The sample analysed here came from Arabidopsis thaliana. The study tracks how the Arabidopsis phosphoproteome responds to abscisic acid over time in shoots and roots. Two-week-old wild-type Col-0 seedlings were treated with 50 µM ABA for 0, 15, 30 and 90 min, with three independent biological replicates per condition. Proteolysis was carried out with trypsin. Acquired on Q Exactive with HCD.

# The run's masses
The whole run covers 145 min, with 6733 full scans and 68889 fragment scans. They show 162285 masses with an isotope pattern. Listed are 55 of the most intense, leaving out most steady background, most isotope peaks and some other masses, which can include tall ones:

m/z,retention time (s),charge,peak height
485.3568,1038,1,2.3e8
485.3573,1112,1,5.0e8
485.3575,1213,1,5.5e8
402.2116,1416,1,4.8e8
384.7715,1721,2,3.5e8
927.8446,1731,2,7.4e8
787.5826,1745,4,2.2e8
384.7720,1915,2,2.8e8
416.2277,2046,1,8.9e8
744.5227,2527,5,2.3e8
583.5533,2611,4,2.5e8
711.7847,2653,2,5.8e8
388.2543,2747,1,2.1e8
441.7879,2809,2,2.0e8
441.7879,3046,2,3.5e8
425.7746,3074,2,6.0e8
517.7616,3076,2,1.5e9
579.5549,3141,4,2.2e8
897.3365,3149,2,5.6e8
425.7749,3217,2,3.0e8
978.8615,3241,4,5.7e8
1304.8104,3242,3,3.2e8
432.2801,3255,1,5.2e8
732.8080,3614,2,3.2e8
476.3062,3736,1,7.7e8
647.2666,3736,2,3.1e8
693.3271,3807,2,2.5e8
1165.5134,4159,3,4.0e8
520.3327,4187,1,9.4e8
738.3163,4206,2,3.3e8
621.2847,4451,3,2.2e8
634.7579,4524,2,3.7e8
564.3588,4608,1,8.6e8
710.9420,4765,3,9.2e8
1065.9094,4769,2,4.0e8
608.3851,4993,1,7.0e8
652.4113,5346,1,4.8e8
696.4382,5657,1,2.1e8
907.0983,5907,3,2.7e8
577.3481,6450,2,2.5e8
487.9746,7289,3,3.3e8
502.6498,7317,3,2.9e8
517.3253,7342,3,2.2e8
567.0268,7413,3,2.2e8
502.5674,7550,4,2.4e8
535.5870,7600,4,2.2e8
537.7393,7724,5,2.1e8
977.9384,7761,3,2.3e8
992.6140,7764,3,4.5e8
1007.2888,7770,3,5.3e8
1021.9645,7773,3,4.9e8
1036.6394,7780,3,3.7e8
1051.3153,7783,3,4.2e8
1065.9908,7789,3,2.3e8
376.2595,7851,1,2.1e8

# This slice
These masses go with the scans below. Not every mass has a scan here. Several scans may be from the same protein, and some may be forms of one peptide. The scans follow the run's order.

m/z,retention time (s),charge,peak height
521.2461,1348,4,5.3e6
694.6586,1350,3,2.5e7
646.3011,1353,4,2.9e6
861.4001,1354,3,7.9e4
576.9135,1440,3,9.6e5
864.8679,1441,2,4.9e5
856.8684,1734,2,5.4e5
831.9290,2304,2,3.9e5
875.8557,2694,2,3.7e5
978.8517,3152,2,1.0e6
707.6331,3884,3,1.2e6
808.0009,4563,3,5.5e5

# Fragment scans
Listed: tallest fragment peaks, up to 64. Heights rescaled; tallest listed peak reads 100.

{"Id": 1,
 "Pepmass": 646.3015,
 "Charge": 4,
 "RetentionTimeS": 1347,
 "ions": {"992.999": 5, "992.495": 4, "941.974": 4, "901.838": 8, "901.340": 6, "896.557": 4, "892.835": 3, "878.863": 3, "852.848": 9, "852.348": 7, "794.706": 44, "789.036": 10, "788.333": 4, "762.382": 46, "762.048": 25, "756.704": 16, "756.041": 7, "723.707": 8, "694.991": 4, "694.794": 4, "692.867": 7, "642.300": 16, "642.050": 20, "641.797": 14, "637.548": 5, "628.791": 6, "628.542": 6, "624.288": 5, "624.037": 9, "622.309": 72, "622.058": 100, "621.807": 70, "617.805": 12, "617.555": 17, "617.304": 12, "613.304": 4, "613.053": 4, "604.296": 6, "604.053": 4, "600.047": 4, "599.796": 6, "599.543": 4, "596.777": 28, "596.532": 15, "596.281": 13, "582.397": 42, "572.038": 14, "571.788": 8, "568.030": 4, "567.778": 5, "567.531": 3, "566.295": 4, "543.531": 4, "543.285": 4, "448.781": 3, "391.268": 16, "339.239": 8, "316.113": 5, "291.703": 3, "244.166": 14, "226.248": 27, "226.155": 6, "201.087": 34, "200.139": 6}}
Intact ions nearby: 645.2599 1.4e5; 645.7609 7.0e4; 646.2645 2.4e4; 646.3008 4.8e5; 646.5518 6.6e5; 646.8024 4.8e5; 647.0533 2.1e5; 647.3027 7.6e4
Fragment annotation: prec-H3PO4(4+) 13C (622.058), prec-H3PO4(4+) 13C2 (622.309), prec-H3PO4(4+) (621.807), y21(3+) (794.706), y5 (582.397), b2 (201.087), prec-NH3(4+) (642.050), prec-NH3(4+) 13C (642.300), y7(2+) (391.268), y21(4+) 13C (596.532), y2 (244.166), prec-H2O(4+) (641.797), y21(4+) (596.281), b16-H3PO4(2+) 13C (852.848), int(KPL) (339.239), b16(2+) 13C (901.838), b16-H3PO4(2+) (852.348), y12(2+) (692.867), b16(2+) (901.340), y22(4+) (628.542), y22(4+) 13C (628.791), y2-H2O (226.155), y18-H3PO4(2+) 13C (992.999), b3 (316.113), y17-H2O(2+) (941.974), y14(3+) (543.285), y8 (896.557), y18-H3PO4(2+) (992.495), y5(2+) (291.703), y8(2+) (448.781)
Peptide matches:
* AEN[Deamidated]GKT[Phospho]ADSDKEETEDAKPLKPK - 85%
Source protein: hypothetical protein (AT9943_LOCUS16530, A0A7G2F229)

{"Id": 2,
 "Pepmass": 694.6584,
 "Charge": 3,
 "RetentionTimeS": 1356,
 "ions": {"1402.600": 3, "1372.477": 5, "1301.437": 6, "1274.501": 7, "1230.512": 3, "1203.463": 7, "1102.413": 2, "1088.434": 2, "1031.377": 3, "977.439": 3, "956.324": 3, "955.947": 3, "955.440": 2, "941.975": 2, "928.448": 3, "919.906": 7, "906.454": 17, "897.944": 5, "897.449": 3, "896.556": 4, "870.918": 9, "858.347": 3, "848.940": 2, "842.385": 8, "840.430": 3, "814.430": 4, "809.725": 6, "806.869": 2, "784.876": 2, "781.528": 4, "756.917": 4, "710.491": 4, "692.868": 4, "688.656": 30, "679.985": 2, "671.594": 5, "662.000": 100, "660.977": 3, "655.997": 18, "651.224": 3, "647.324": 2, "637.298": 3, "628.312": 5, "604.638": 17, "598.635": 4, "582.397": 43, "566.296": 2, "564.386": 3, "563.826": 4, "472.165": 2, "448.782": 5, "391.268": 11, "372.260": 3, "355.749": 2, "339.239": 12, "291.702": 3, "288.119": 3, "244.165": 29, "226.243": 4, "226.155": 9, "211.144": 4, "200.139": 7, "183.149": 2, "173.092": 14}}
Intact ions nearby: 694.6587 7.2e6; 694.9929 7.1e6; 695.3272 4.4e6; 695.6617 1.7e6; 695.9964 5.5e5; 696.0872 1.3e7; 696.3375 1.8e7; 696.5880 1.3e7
Compared with scan 1, the neutral mass is about 500.22 Da lighter. The peaks in common include that scan's y2, y5, y5(2+), y7(2+), y8, y8(2+) and y12(2+). Shifted by that mass, divided by the ion's charge: scan 1's b16(2+) to 651.224 (b11(2+) here).
Fragment annotation: prec-H3PO4(3+) (662.000), y5 (582.397), prec-H2O(3+) (688.656), y2 (244.165), y16-H3PO4(2+) (906.454), b2 (173.092), int(KPL) (339.239), y7(2+) (391.268), y2-H2O (226.155), b16-H3PO4(2+) (870.918), b16(2+) (919.906), b11-H3PO4 (1203.463), int(AK) (200.139), b12-H3PO4 (1274.501), b11 (1301.437), b12 (1372.477), y8(2+) (448.782), y8 (896.556), y13(2+) (756.917), int(PL) (211.144), y12(2+) (692.868), y10(2+) (563.826), y6 (710.491), y14(2+) (814.430), y7 (781.528), b3 (288.119), y16(2+) 13C (955.947), y17(3+) (660.977), y16(3+) (637.298), b11(2+) (651.224), y3 (372.260), b13-H3PO4 (1402.600), b8 (956.324), b8-H3PO4 (858.347), y5(2+) (291.702), y15-H3PO4(2+) (848.940), y6(2+) (355.749), y16(2+) (955.440), int(PL-CO) (183.149), y17-H3PO4(2+) (941.975), b10-H3PO4 (1088.434), b15-H3PO4(2+) (806.869), b5-H3PO4 (472.165)
Peptide matches:
* TADS[Phospho]DKEETEDAKPLKPK - 99%
Source protein: hypothetical protein (AT9943_LOCUS16530, A0A7G2F229)

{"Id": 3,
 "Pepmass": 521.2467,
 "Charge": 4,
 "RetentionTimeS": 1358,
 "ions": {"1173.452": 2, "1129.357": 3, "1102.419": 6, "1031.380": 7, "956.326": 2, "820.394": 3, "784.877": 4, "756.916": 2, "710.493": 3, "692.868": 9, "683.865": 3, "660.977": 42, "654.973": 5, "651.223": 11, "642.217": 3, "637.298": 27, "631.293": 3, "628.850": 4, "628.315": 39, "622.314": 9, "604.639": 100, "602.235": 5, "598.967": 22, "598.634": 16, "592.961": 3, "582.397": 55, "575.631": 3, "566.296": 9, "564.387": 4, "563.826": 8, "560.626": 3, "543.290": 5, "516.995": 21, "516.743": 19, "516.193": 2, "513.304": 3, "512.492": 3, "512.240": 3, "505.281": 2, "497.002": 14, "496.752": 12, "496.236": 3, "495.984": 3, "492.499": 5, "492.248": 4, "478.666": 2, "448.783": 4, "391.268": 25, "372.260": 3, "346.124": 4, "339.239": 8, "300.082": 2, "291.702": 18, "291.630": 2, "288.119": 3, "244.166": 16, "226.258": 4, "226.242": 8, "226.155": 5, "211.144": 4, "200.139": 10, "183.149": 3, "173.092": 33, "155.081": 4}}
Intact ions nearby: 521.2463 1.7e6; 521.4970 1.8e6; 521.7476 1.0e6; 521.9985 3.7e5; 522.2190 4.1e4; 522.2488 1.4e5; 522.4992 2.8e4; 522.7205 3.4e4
The same neutral mass as scan 2, in a different charge state and at about the same time. The peaks in common include that scan's y6, y7(2+), y8(2+), y10(2+), y12(2+), y13(2+), y16(3+) and y17(3+).
Fragment annotation: y5 (582.397), y17(3+) (660.977), b2 (173.092), y16(3+) (637.298), y7(2+) (391.268), prec-NH3(4+) (516.995), prec-H2O(4+) (516.743), y5(2+) (291.702), y2 (244.166), prec-H3PO4(4+) 13C (497.002), prec-H3PO4(4+) (496.752), b11(2+) (651.223), int(AK) (200.139), y12(2+) (692.868), int(KPL) (339.239), y10(2+) (563.826), y2-H2O (226.155), y14(3+) (543.290), b11-H3PO4(2+) (602.235), y8(2+) (448.783), b2-H2O (155.081), int(PL) (211.144), int(TED) (346.124), y12-H2O(2+) (683.865), y6 (710.493), y9(2+) (513.304), b11-H2O(2+) (642.217), y3 (372.260), y17(4+) 13C (496.236), b3 (288.119), int(PL-CO) (183.149), y17(4+) (495.984), y13(2+) (756.916), b8(2+) (478.666), b8 (956.326)
Peptide matches:
* TADS[Phospho]DKEETEDAKPLKPK - 98%
Source protein: hypothetical protein (AT9943_LOCUS16530, A0A7G2F229)

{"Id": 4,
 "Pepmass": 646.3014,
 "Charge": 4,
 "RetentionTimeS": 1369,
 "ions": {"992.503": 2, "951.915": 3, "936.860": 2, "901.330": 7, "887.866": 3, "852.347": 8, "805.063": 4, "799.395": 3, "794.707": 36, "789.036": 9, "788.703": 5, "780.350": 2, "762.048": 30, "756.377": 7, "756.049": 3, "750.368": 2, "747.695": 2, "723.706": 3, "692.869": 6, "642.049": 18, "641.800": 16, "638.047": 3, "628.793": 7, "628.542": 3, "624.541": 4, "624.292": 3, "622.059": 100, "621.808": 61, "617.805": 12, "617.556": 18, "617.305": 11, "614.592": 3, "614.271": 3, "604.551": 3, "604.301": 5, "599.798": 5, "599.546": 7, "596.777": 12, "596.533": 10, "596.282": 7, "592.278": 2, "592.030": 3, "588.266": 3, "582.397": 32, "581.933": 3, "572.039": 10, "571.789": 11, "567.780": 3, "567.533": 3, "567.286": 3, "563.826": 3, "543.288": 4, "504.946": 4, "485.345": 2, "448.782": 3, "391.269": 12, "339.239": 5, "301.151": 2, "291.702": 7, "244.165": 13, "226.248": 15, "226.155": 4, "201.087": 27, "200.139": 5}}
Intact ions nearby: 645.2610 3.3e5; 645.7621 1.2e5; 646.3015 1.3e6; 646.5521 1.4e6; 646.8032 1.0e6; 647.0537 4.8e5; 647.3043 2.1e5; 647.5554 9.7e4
The same precursor as scan 1 and at about the same time. A modification may sit on another residue here, which would move the fragments between the two sites. The peaks in common include scan 1's y5(2+), y7(2+), y8(2+), y12(2+), y14(3+), y21(3+), y21(4+) and y22(4+).
Fragment annotation: prec-H3PO4(4+) 13C (622.059), prec-H3PO4(4+) (621.808), y21(3+) (794.707), y5 (582.397), b2 (201.087), prec-NH3(4+) (642.049), prec-H2O(4+) (641.800), y2 (244.165), y7(2+) (391.269), y21(4+) 13C (596.533), b16-H3PO4(2+) (852.347), y21(4+) (596.282), b16(2+) (901.330), y22(4+) 13C (628.793), y5(2+) (291.702), y12(2+) (692.869), int(KPL) (339.239), int(AK) (200.139), y13(3+) (504.946), y2-H2O (226.155), y14(3+) (543.288), y22(4+) (628.542), b17-H3PO4(2+) (887.866), y8(2+) (448.782), y10(2+) (563.826), b18-H3PO4(2+) (951.915), y18-H3PO4(2+) (992.503), b21(3+) (780.350), y4 (485.345), b17(2+) (936.860), int(N[Deamidated]GK) (301.151)
Peptide matches:
* AEN[Deamidated]GKTADS[Phospho]DKEETEDAKPLKPK - 90%
Source protein: hypothetical protein (AT9943_LOCUS16530, A0A7G2F229)

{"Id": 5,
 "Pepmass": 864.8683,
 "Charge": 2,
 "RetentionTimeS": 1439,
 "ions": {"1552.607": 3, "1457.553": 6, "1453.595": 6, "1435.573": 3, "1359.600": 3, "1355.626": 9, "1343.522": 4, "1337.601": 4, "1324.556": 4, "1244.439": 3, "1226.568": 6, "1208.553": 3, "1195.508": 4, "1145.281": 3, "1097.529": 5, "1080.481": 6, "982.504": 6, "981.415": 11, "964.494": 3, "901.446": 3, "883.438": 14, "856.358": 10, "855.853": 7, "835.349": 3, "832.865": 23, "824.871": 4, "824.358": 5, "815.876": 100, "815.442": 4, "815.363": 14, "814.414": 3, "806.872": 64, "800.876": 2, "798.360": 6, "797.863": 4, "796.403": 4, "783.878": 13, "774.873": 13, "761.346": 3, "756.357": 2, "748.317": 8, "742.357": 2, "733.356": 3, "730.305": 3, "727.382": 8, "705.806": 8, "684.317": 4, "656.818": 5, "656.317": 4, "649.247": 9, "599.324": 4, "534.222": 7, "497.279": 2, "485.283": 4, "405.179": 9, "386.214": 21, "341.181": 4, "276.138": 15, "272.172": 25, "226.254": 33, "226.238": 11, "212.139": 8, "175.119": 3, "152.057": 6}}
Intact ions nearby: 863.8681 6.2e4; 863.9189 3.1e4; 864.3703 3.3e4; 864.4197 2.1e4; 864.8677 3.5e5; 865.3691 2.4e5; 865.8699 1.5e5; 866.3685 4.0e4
Fragment annotation: prec-H3PO4(2+) (815.876), y2 (272.172), prec-CH4SO(2+) (832.865), y3 (386.214), b2 (276.138), y8-H3PO4 (883.438), y8 (981.415), prec-NH3(2+) (856.358), b5 (649.247), y12-H3PO4 (1355.626), b3 (405.179), b6 (748.317), y6 (727.382), b2-CH4SO (212.139), b4 (534.222), prec-H2O(2+) (855.853), y11-H3PO4 (1226.568), y12 (1453.595), b12 (1457.553), y9-H3PO4 (982.504), y9 (1080.481), y10-H3PO4 (1097.529), y7-H3PO4 (796.403), y11 (1324.556), y10 (1195.508), b3-CH4SO (341.181), y4 (485.283), b11 (1343.522), y5 (599.324), b6-CH4SO (684.317), b10 (1244.439), b6-H2O (730.305), y12-H2O (1435.573), b12-H3PO4 (1359.600), y1 (175.119), b7 (835.349), y13-H3PO4(2+) (742.357)
Peptide matches:
* M[Oxidation]KEEDVSS[Phospho]QNVNPR - 90%
* M[Oxidation]KEEDVS[Phospho]SQNVNPR - 10%
Source protein: Uncharacterized protein (AN1_LOCUS1855, A0A654EBN1)

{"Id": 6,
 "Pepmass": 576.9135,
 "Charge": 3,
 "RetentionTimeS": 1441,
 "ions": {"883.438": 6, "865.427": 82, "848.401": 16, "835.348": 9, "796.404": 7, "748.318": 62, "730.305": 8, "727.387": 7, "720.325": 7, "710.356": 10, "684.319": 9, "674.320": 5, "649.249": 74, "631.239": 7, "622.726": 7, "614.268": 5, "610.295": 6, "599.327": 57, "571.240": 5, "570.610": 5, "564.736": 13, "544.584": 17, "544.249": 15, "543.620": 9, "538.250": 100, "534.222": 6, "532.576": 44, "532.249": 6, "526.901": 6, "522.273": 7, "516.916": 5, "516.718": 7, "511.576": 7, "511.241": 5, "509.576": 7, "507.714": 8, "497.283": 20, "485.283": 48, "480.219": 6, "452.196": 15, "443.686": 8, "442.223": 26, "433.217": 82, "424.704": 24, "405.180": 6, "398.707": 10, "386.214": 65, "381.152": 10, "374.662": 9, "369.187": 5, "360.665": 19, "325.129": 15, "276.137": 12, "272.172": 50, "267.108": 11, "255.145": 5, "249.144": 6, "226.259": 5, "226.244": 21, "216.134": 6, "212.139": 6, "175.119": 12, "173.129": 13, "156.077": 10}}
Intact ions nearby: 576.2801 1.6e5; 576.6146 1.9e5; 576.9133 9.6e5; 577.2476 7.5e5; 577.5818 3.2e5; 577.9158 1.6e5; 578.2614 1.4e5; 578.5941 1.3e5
Same neutral mass as scan 5, at another charge and at about the same time. The peaks in common include that scan's b6, b7, y1, y2, y3, y4, y5 and y6.
Fragment annotation: b5 (649.249), y3 (386.214), b6 (748.318), y5 (599.327), y2 (272.172), y4 (485.283), y8-H3PO4(2+) (442.223), prec-H3PO4(3+) 13C (544.584), b5(2+) (325.129), prec-H3PO4(3+) (544.249), y1 (175.119), b2 (276.137), y6-NH3 (710.356), y7-H3PO4(2+) (398.707), b6-CH4SO (684.319), b6(2+) (374.662), b7 (835.348), b6-H2O (730.305), b5-H2O (631.239), b9-H3PO4(2+) (516.718), y7-H3PO4 (796.404), b10(2+) (622.726), y6 (727.387), a6 (720.325), b4 (534.222), b3 (405.180), y8-H3PO4 (883.438), b2-CH4SO (212.139), y3-NH3 (369.187), y2-NH3 (255.145), prec-NH3(3+) (571.240)
Peptide matches:
* M[Oxidation]KEEDVSS[Phospho]QNVNPR - 99%
Source protein: Uncharacterized protein (AN1_LOCUS1855, A0A654EBN1)

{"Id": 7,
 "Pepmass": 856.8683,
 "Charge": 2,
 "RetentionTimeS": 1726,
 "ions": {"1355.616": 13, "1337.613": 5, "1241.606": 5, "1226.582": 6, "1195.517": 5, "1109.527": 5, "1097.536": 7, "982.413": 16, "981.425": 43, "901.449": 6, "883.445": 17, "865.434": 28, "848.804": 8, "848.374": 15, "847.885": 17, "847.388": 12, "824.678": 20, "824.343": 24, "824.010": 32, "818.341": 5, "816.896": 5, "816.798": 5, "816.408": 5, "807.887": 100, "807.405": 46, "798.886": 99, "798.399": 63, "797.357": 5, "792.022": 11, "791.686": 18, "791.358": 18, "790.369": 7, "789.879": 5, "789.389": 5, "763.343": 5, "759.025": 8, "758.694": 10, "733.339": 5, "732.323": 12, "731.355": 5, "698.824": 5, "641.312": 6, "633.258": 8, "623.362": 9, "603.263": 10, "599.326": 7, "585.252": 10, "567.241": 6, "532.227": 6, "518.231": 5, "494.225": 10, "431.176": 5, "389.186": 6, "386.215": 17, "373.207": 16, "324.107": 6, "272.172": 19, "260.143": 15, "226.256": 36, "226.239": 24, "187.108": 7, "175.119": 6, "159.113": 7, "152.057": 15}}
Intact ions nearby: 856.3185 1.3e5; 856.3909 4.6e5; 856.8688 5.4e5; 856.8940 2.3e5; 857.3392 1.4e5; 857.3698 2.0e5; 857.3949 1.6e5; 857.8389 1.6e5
Relative to scan 6, the neutral mass is about 16.00 Da lighter. The peaks in common include scan 6's y1, y2, y3 and y5. Moved by the same mass: that scan's b2 to 260.143, b3 to 389.186, b4 to 518.231, b5 to 633.258, b6 to 732.323.
Fragment annotation: prec-H3PO4(2+) (807.887), y8 (981.425), y2 (272.172), y13(2+) (791.358), y3 (386.215), y8-H3PO4 (883.445), b2 (260.143), y12-H3PO4 (1355.616), b6 (732.323), b5 (633.258), y5 (599.326), y10-H3PO4 (1097.536), y11-H3PO4 (1226.582), y1 (175.119), y9-NH3(2+) (532.227), b3 (389.186), b4 (518.231), int(EDVS) (431.176), y10 (1195.517)
Peptide matches:
* MKEEDVSS[Phospho]QNVNPR - 55%
* MKEEDVS[Phospho]SQNVNPR - 40%
Source protein: Uncharacterized protein (AN1_LOCUS1855, A0A654EBN1)

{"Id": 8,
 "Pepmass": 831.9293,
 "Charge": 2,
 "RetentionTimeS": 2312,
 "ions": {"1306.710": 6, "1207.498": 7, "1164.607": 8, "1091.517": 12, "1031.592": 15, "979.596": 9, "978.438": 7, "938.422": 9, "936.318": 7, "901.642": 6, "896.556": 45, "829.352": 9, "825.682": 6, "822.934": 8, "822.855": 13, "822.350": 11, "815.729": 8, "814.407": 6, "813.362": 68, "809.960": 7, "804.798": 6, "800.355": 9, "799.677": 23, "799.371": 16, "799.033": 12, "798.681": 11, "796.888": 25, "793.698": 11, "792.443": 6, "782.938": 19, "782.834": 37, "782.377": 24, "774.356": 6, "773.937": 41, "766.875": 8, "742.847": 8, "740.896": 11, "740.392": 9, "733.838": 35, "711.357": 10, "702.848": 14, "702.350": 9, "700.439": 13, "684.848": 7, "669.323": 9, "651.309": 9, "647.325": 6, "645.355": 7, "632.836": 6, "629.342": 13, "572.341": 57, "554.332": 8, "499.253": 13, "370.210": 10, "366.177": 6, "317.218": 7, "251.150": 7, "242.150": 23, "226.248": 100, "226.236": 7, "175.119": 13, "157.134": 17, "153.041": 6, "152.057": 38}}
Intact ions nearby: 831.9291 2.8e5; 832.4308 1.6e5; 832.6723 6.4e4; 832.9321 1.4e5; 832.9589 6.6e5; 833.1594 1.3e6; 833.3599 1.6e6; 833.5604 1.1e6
Fragment annotation: y6 (572.341), y9 (896.556), b2 (242.150), prec-H3PO4(2+) (782.938), y13-NH3(2+) (702.848), b4 (499.253), y7 (700.439), b9 (1091.517), y13(2+) (711.357), b3 (370.210), b6-H3PO4 (669.323), y10-H3PO4 (979.596), y13-H2O(2+) (702.350), prec-H2O(2+) (822.934), y14-NH3(2+) (766.875), y11 (1164.607), y6-H2O (554.332), y3 (317.218), y12(2+) (647.325)
Peptide matches:
* LQQEST[Phospho]PVKPSAGLK - 75%
* LQQES[Phospho]TPVKPSAGLK - 25%
Source protein: hypothetical protein (AT9943_LOCUS16530, A0A7G2F229)

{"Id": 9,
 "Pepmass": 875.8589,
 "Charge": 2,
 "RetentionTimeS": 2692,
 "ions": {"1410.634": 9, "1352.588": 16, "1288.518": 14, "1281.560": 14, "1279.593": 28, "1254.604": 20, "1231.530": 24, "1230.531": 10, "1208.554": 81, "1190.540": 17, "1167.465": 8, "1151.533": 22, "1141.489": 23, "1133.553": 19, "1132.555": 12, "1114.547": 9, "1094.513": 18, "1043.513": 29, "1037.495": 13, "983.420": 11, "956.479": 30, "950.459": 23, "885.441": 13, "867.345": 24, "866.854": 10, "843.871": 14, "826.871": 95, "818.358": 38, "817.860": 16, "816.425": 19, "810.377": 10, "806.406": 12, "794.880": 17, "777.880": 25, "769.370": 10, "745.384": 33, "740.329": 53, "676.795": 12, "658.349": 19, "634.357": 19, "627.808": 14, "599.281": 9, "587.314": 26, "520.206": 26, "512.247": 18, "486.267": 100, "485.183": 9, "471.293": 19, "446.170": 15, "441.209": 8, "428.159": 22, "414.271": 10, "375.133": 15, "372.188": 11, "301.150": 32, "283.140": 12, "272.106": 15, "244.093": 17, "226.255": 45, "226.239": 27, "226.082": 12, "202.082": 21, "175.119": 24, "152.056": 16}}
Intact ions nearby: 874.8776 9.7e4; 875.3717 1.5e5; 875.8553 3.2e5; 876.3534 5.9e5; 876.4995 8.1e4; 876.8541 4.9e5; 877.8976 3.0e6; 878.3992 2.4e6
Fragment annotation: y4 (486.267), prec-H3PO4(2+) (826.871), y7 (745.384), b3 (301.150), y10-H3PO4 (956.479), y11-H3PO4 (1043.513), y5 (587.314), y1 (175.119), prec-NH3(2+) (867.345), y11 (1141.489), b2 (202.082), y8 (816.425), y6 (658.349), b6-H3PO4 (512.247), y14-H3PO4 (1352.588), y9-H3PO4 (885.441), b3-H2O (283.140), y14-H3PO4(2+) (676.795), y9 (983.420), b4 (372.188), prec-H2O(2+) (866.854), y12-H3PO4 (1114.547), b7-H3PO4 (599.281), b13-H3PO4 (1167.465), b5-H3PO4 (441.209)
Peptide matches:
* NSVAS[Phospho]ASAS[Phospho]ASATPVDR - 99%
Source protein: Uncharacterized protein (AN1_LOCUS1855, A0A654EBN1)

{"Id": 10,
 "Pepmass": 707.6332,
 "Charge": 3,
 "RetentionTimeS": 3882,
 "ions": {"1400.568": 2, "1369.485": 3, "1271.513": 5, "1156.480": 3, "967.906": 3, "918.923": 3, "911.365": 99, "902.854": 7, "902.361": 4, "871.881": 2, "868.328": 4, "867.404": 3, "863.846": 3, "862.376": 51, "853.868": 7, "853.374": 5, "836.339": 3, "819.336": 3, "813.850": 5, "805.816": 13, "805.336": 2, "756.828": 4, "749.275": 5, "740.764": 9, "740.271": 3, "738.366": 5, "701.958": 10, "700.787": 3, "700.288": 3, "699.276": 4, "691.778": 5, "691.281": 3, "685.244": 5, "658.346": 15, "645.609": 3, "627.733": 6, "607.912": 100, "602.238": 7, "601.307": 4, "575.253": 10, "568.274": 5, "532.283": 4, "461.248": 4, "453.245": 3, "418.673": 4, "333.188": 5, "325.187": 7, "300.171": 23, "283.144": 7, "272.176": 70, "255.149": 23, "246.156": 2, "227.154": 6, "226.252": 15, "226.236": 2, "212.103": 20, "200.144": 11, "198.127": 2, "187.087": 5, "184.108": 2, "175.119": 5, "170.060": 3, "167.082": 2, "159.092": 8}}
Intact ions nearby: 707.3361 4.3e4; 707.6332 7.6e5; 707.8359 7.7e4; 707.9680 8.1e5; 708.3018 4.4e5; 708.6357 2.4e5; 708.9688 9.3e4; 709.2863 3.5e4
Fragment annotation: y15(3+) (607.912), y15(2+) (911.365), a2 (272.176), y15-H3PO4(2+) (862.376), b2 (300.171), int(PN) (212.103), y13(2+) (805.816), prec-NH3(3+) (701.958), y12-NH3(2+) (740.764), imm(W) (159.092), int(LPN) (325.187), y15-NH3(2+) (902.854), y10(2+) (627.733), int(PNIQD) (568.274), y1 (175.119), y11-H3PO4 (1271.513), y7-H3PO4 (738.366), y3 (333.188), y14-H3PO4(2+) (813.850), y11(2+) (685.244), y12(2+) (749.275), y6 (699.276), y7(2+) (418.673), y15-H2O(2+) (902.361), y4 (461.248), y6-H3PO4 (601.307), y13-H3PO4(2+) (756.828), y5 (532.283), y10-H3PO4 (1156.480), y11 (1369.485), y16(2+) (967.906), y8-H3PO4 (867.404), y12-H3PO4(2+) 13C (700.787), y16(3+) (645.609), y12-H3PO4(2+) (700.288), y12-H2O(2+) (740.271), int(PNIQ) (453.245), y7 (836.339), y16-H3PO4(2+) (918.923), int(PN-CO) (184.108), y2 (246.156)
Peptide matches:
* WLPNIQDC[Carbamidomethyl]EEHS[Phospho]AQSAR - 99%
Source protein: Uncharacterized protein (AN1_LOCUS1855, A0A654EBN1)

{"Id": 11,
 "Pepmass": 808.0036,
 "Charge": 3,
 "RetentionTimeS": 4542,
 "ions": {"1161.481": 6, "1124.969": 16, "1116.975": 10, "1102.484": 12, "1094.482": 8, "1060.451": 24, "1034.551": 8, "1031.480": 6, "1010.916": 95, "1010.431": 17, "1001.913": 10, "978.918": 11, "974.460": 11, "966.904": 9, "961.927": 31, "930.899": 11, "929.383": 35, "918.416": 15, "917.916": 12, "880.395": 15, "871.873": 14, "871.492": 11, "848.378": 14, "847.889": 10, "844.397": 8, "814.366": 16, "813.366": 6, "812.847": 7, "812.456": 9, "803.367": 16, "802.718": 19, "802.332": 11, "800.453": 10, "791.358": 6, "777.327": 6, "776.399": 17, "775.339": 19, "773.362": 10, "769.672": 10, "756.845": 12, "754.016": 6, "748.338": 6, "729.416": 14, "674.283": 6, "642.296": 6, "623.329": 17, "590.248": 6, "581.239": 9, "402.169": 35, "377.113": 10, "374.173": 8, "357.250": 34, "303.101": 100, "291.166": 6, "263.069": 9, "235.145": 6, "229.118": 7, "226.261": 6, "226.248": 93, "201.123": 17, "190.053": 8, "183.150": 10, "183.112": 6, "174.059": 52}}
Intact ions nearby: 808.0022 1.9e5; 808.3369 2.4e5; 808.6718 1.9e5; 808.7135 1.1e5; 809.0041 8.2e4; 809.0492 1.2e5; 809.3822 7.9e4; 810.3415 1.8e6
Fragment annotation: prec-H3PO4(3+) (775.339), y13-H2O(2+) (803.367), y16-H3PO4(2+) 13C (918.416), y9 (1102.484), y16-H3PO4(2+) (917.916), prec-NH3(3+) (802.332), y17-H3PO4(2+) (974.460), b3 (377.113), y6 (773.362), y14(2+) (847.889), b2 (263.069), y16(2+) (966.904), y7 (844.397), y18-H3PO4(2+) (1031.480)
Peptide matches:
* M[Oxidation]DNIS[Phospho]AAETYKEEAFSNYSR - 55%
* M[Oxidation]DNISAAET[Phospho]YKEEAFSNYSR - 35%
Source protein: Uncharacterized protein (AN1_LOCUS1855, A0A654EBN1)

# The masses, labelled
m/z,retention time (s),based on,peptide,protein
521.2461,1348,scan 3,TADS[Phospho]DKEETEDAKPLKPK,hypothetical protein (A0A7G2F229)
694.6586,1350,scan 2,TADS[Phospho]DKEETEDAKPLKPK,hypothetical protein (A0A7G2F229)
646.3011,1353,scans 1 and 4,AEN[Deamidated]GKTADS[Phospho]DKEETEDAKPLKPK,hypothetical protein (A0A7G2F229)
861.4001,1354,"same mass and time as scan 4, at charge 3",AEN[Deamidated]GKTADS[Phospho]DKEETEDAKPLKPK,hypothetical protein (A0A7G2F229)
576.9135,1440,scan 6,M[Oxidation]KEEDVSS[Phospho]QNVNPR,Uncharacterized protein (A0A654EBN1)
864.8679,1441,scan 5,M[Oxidation]KEEDVSS[Phospho]QNVNPR (site uncertain),Uncharacterized protein (A0A654EBN1)
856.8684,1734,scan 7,MKEEDVSS[Phospho]QNVNPR (site uncertain),Uncharacterized protein (A0A654EBN1)
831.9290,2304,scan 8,LQQEST[Phospho]PVKPSAGLK (site uncertain),hypothetical protein (A0A7G2F229)
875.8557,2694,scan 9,NSVAS[Phospho]ASAS[Phospho]ASATPVDR,Uncharacterized protein (A0A654EBN1)
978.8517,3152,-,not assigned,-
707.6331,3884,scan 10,WLPNIQDC[Carbamidomethyl]EEHS[Phospho]AQSAR,Uncharacterized protein (A0A654EBN1)
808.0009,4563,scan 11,M[Oxidation]DNIS[Phospho]AAETYKEEAFSNYSR (site uncertain),Uncharacterized protein (A0A654EBN1)

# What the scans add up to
- Scans 1, 2, 3, 4 and 8: 3 peptides of hypothetical protein (AT9943_LOCUS16530, A0A7G2F229). These scans cover residues 562-576 and 623-645 of its 828 residues.
- Scans 5, 6, 7, 9, 10 and 11: 4 peptides of Uncharacterized protein (AN1_LOCUS1855, A0A654EBN1). These scans cover residues 1-14, 18-34, 241-260 and 274-290 of its 958 residues.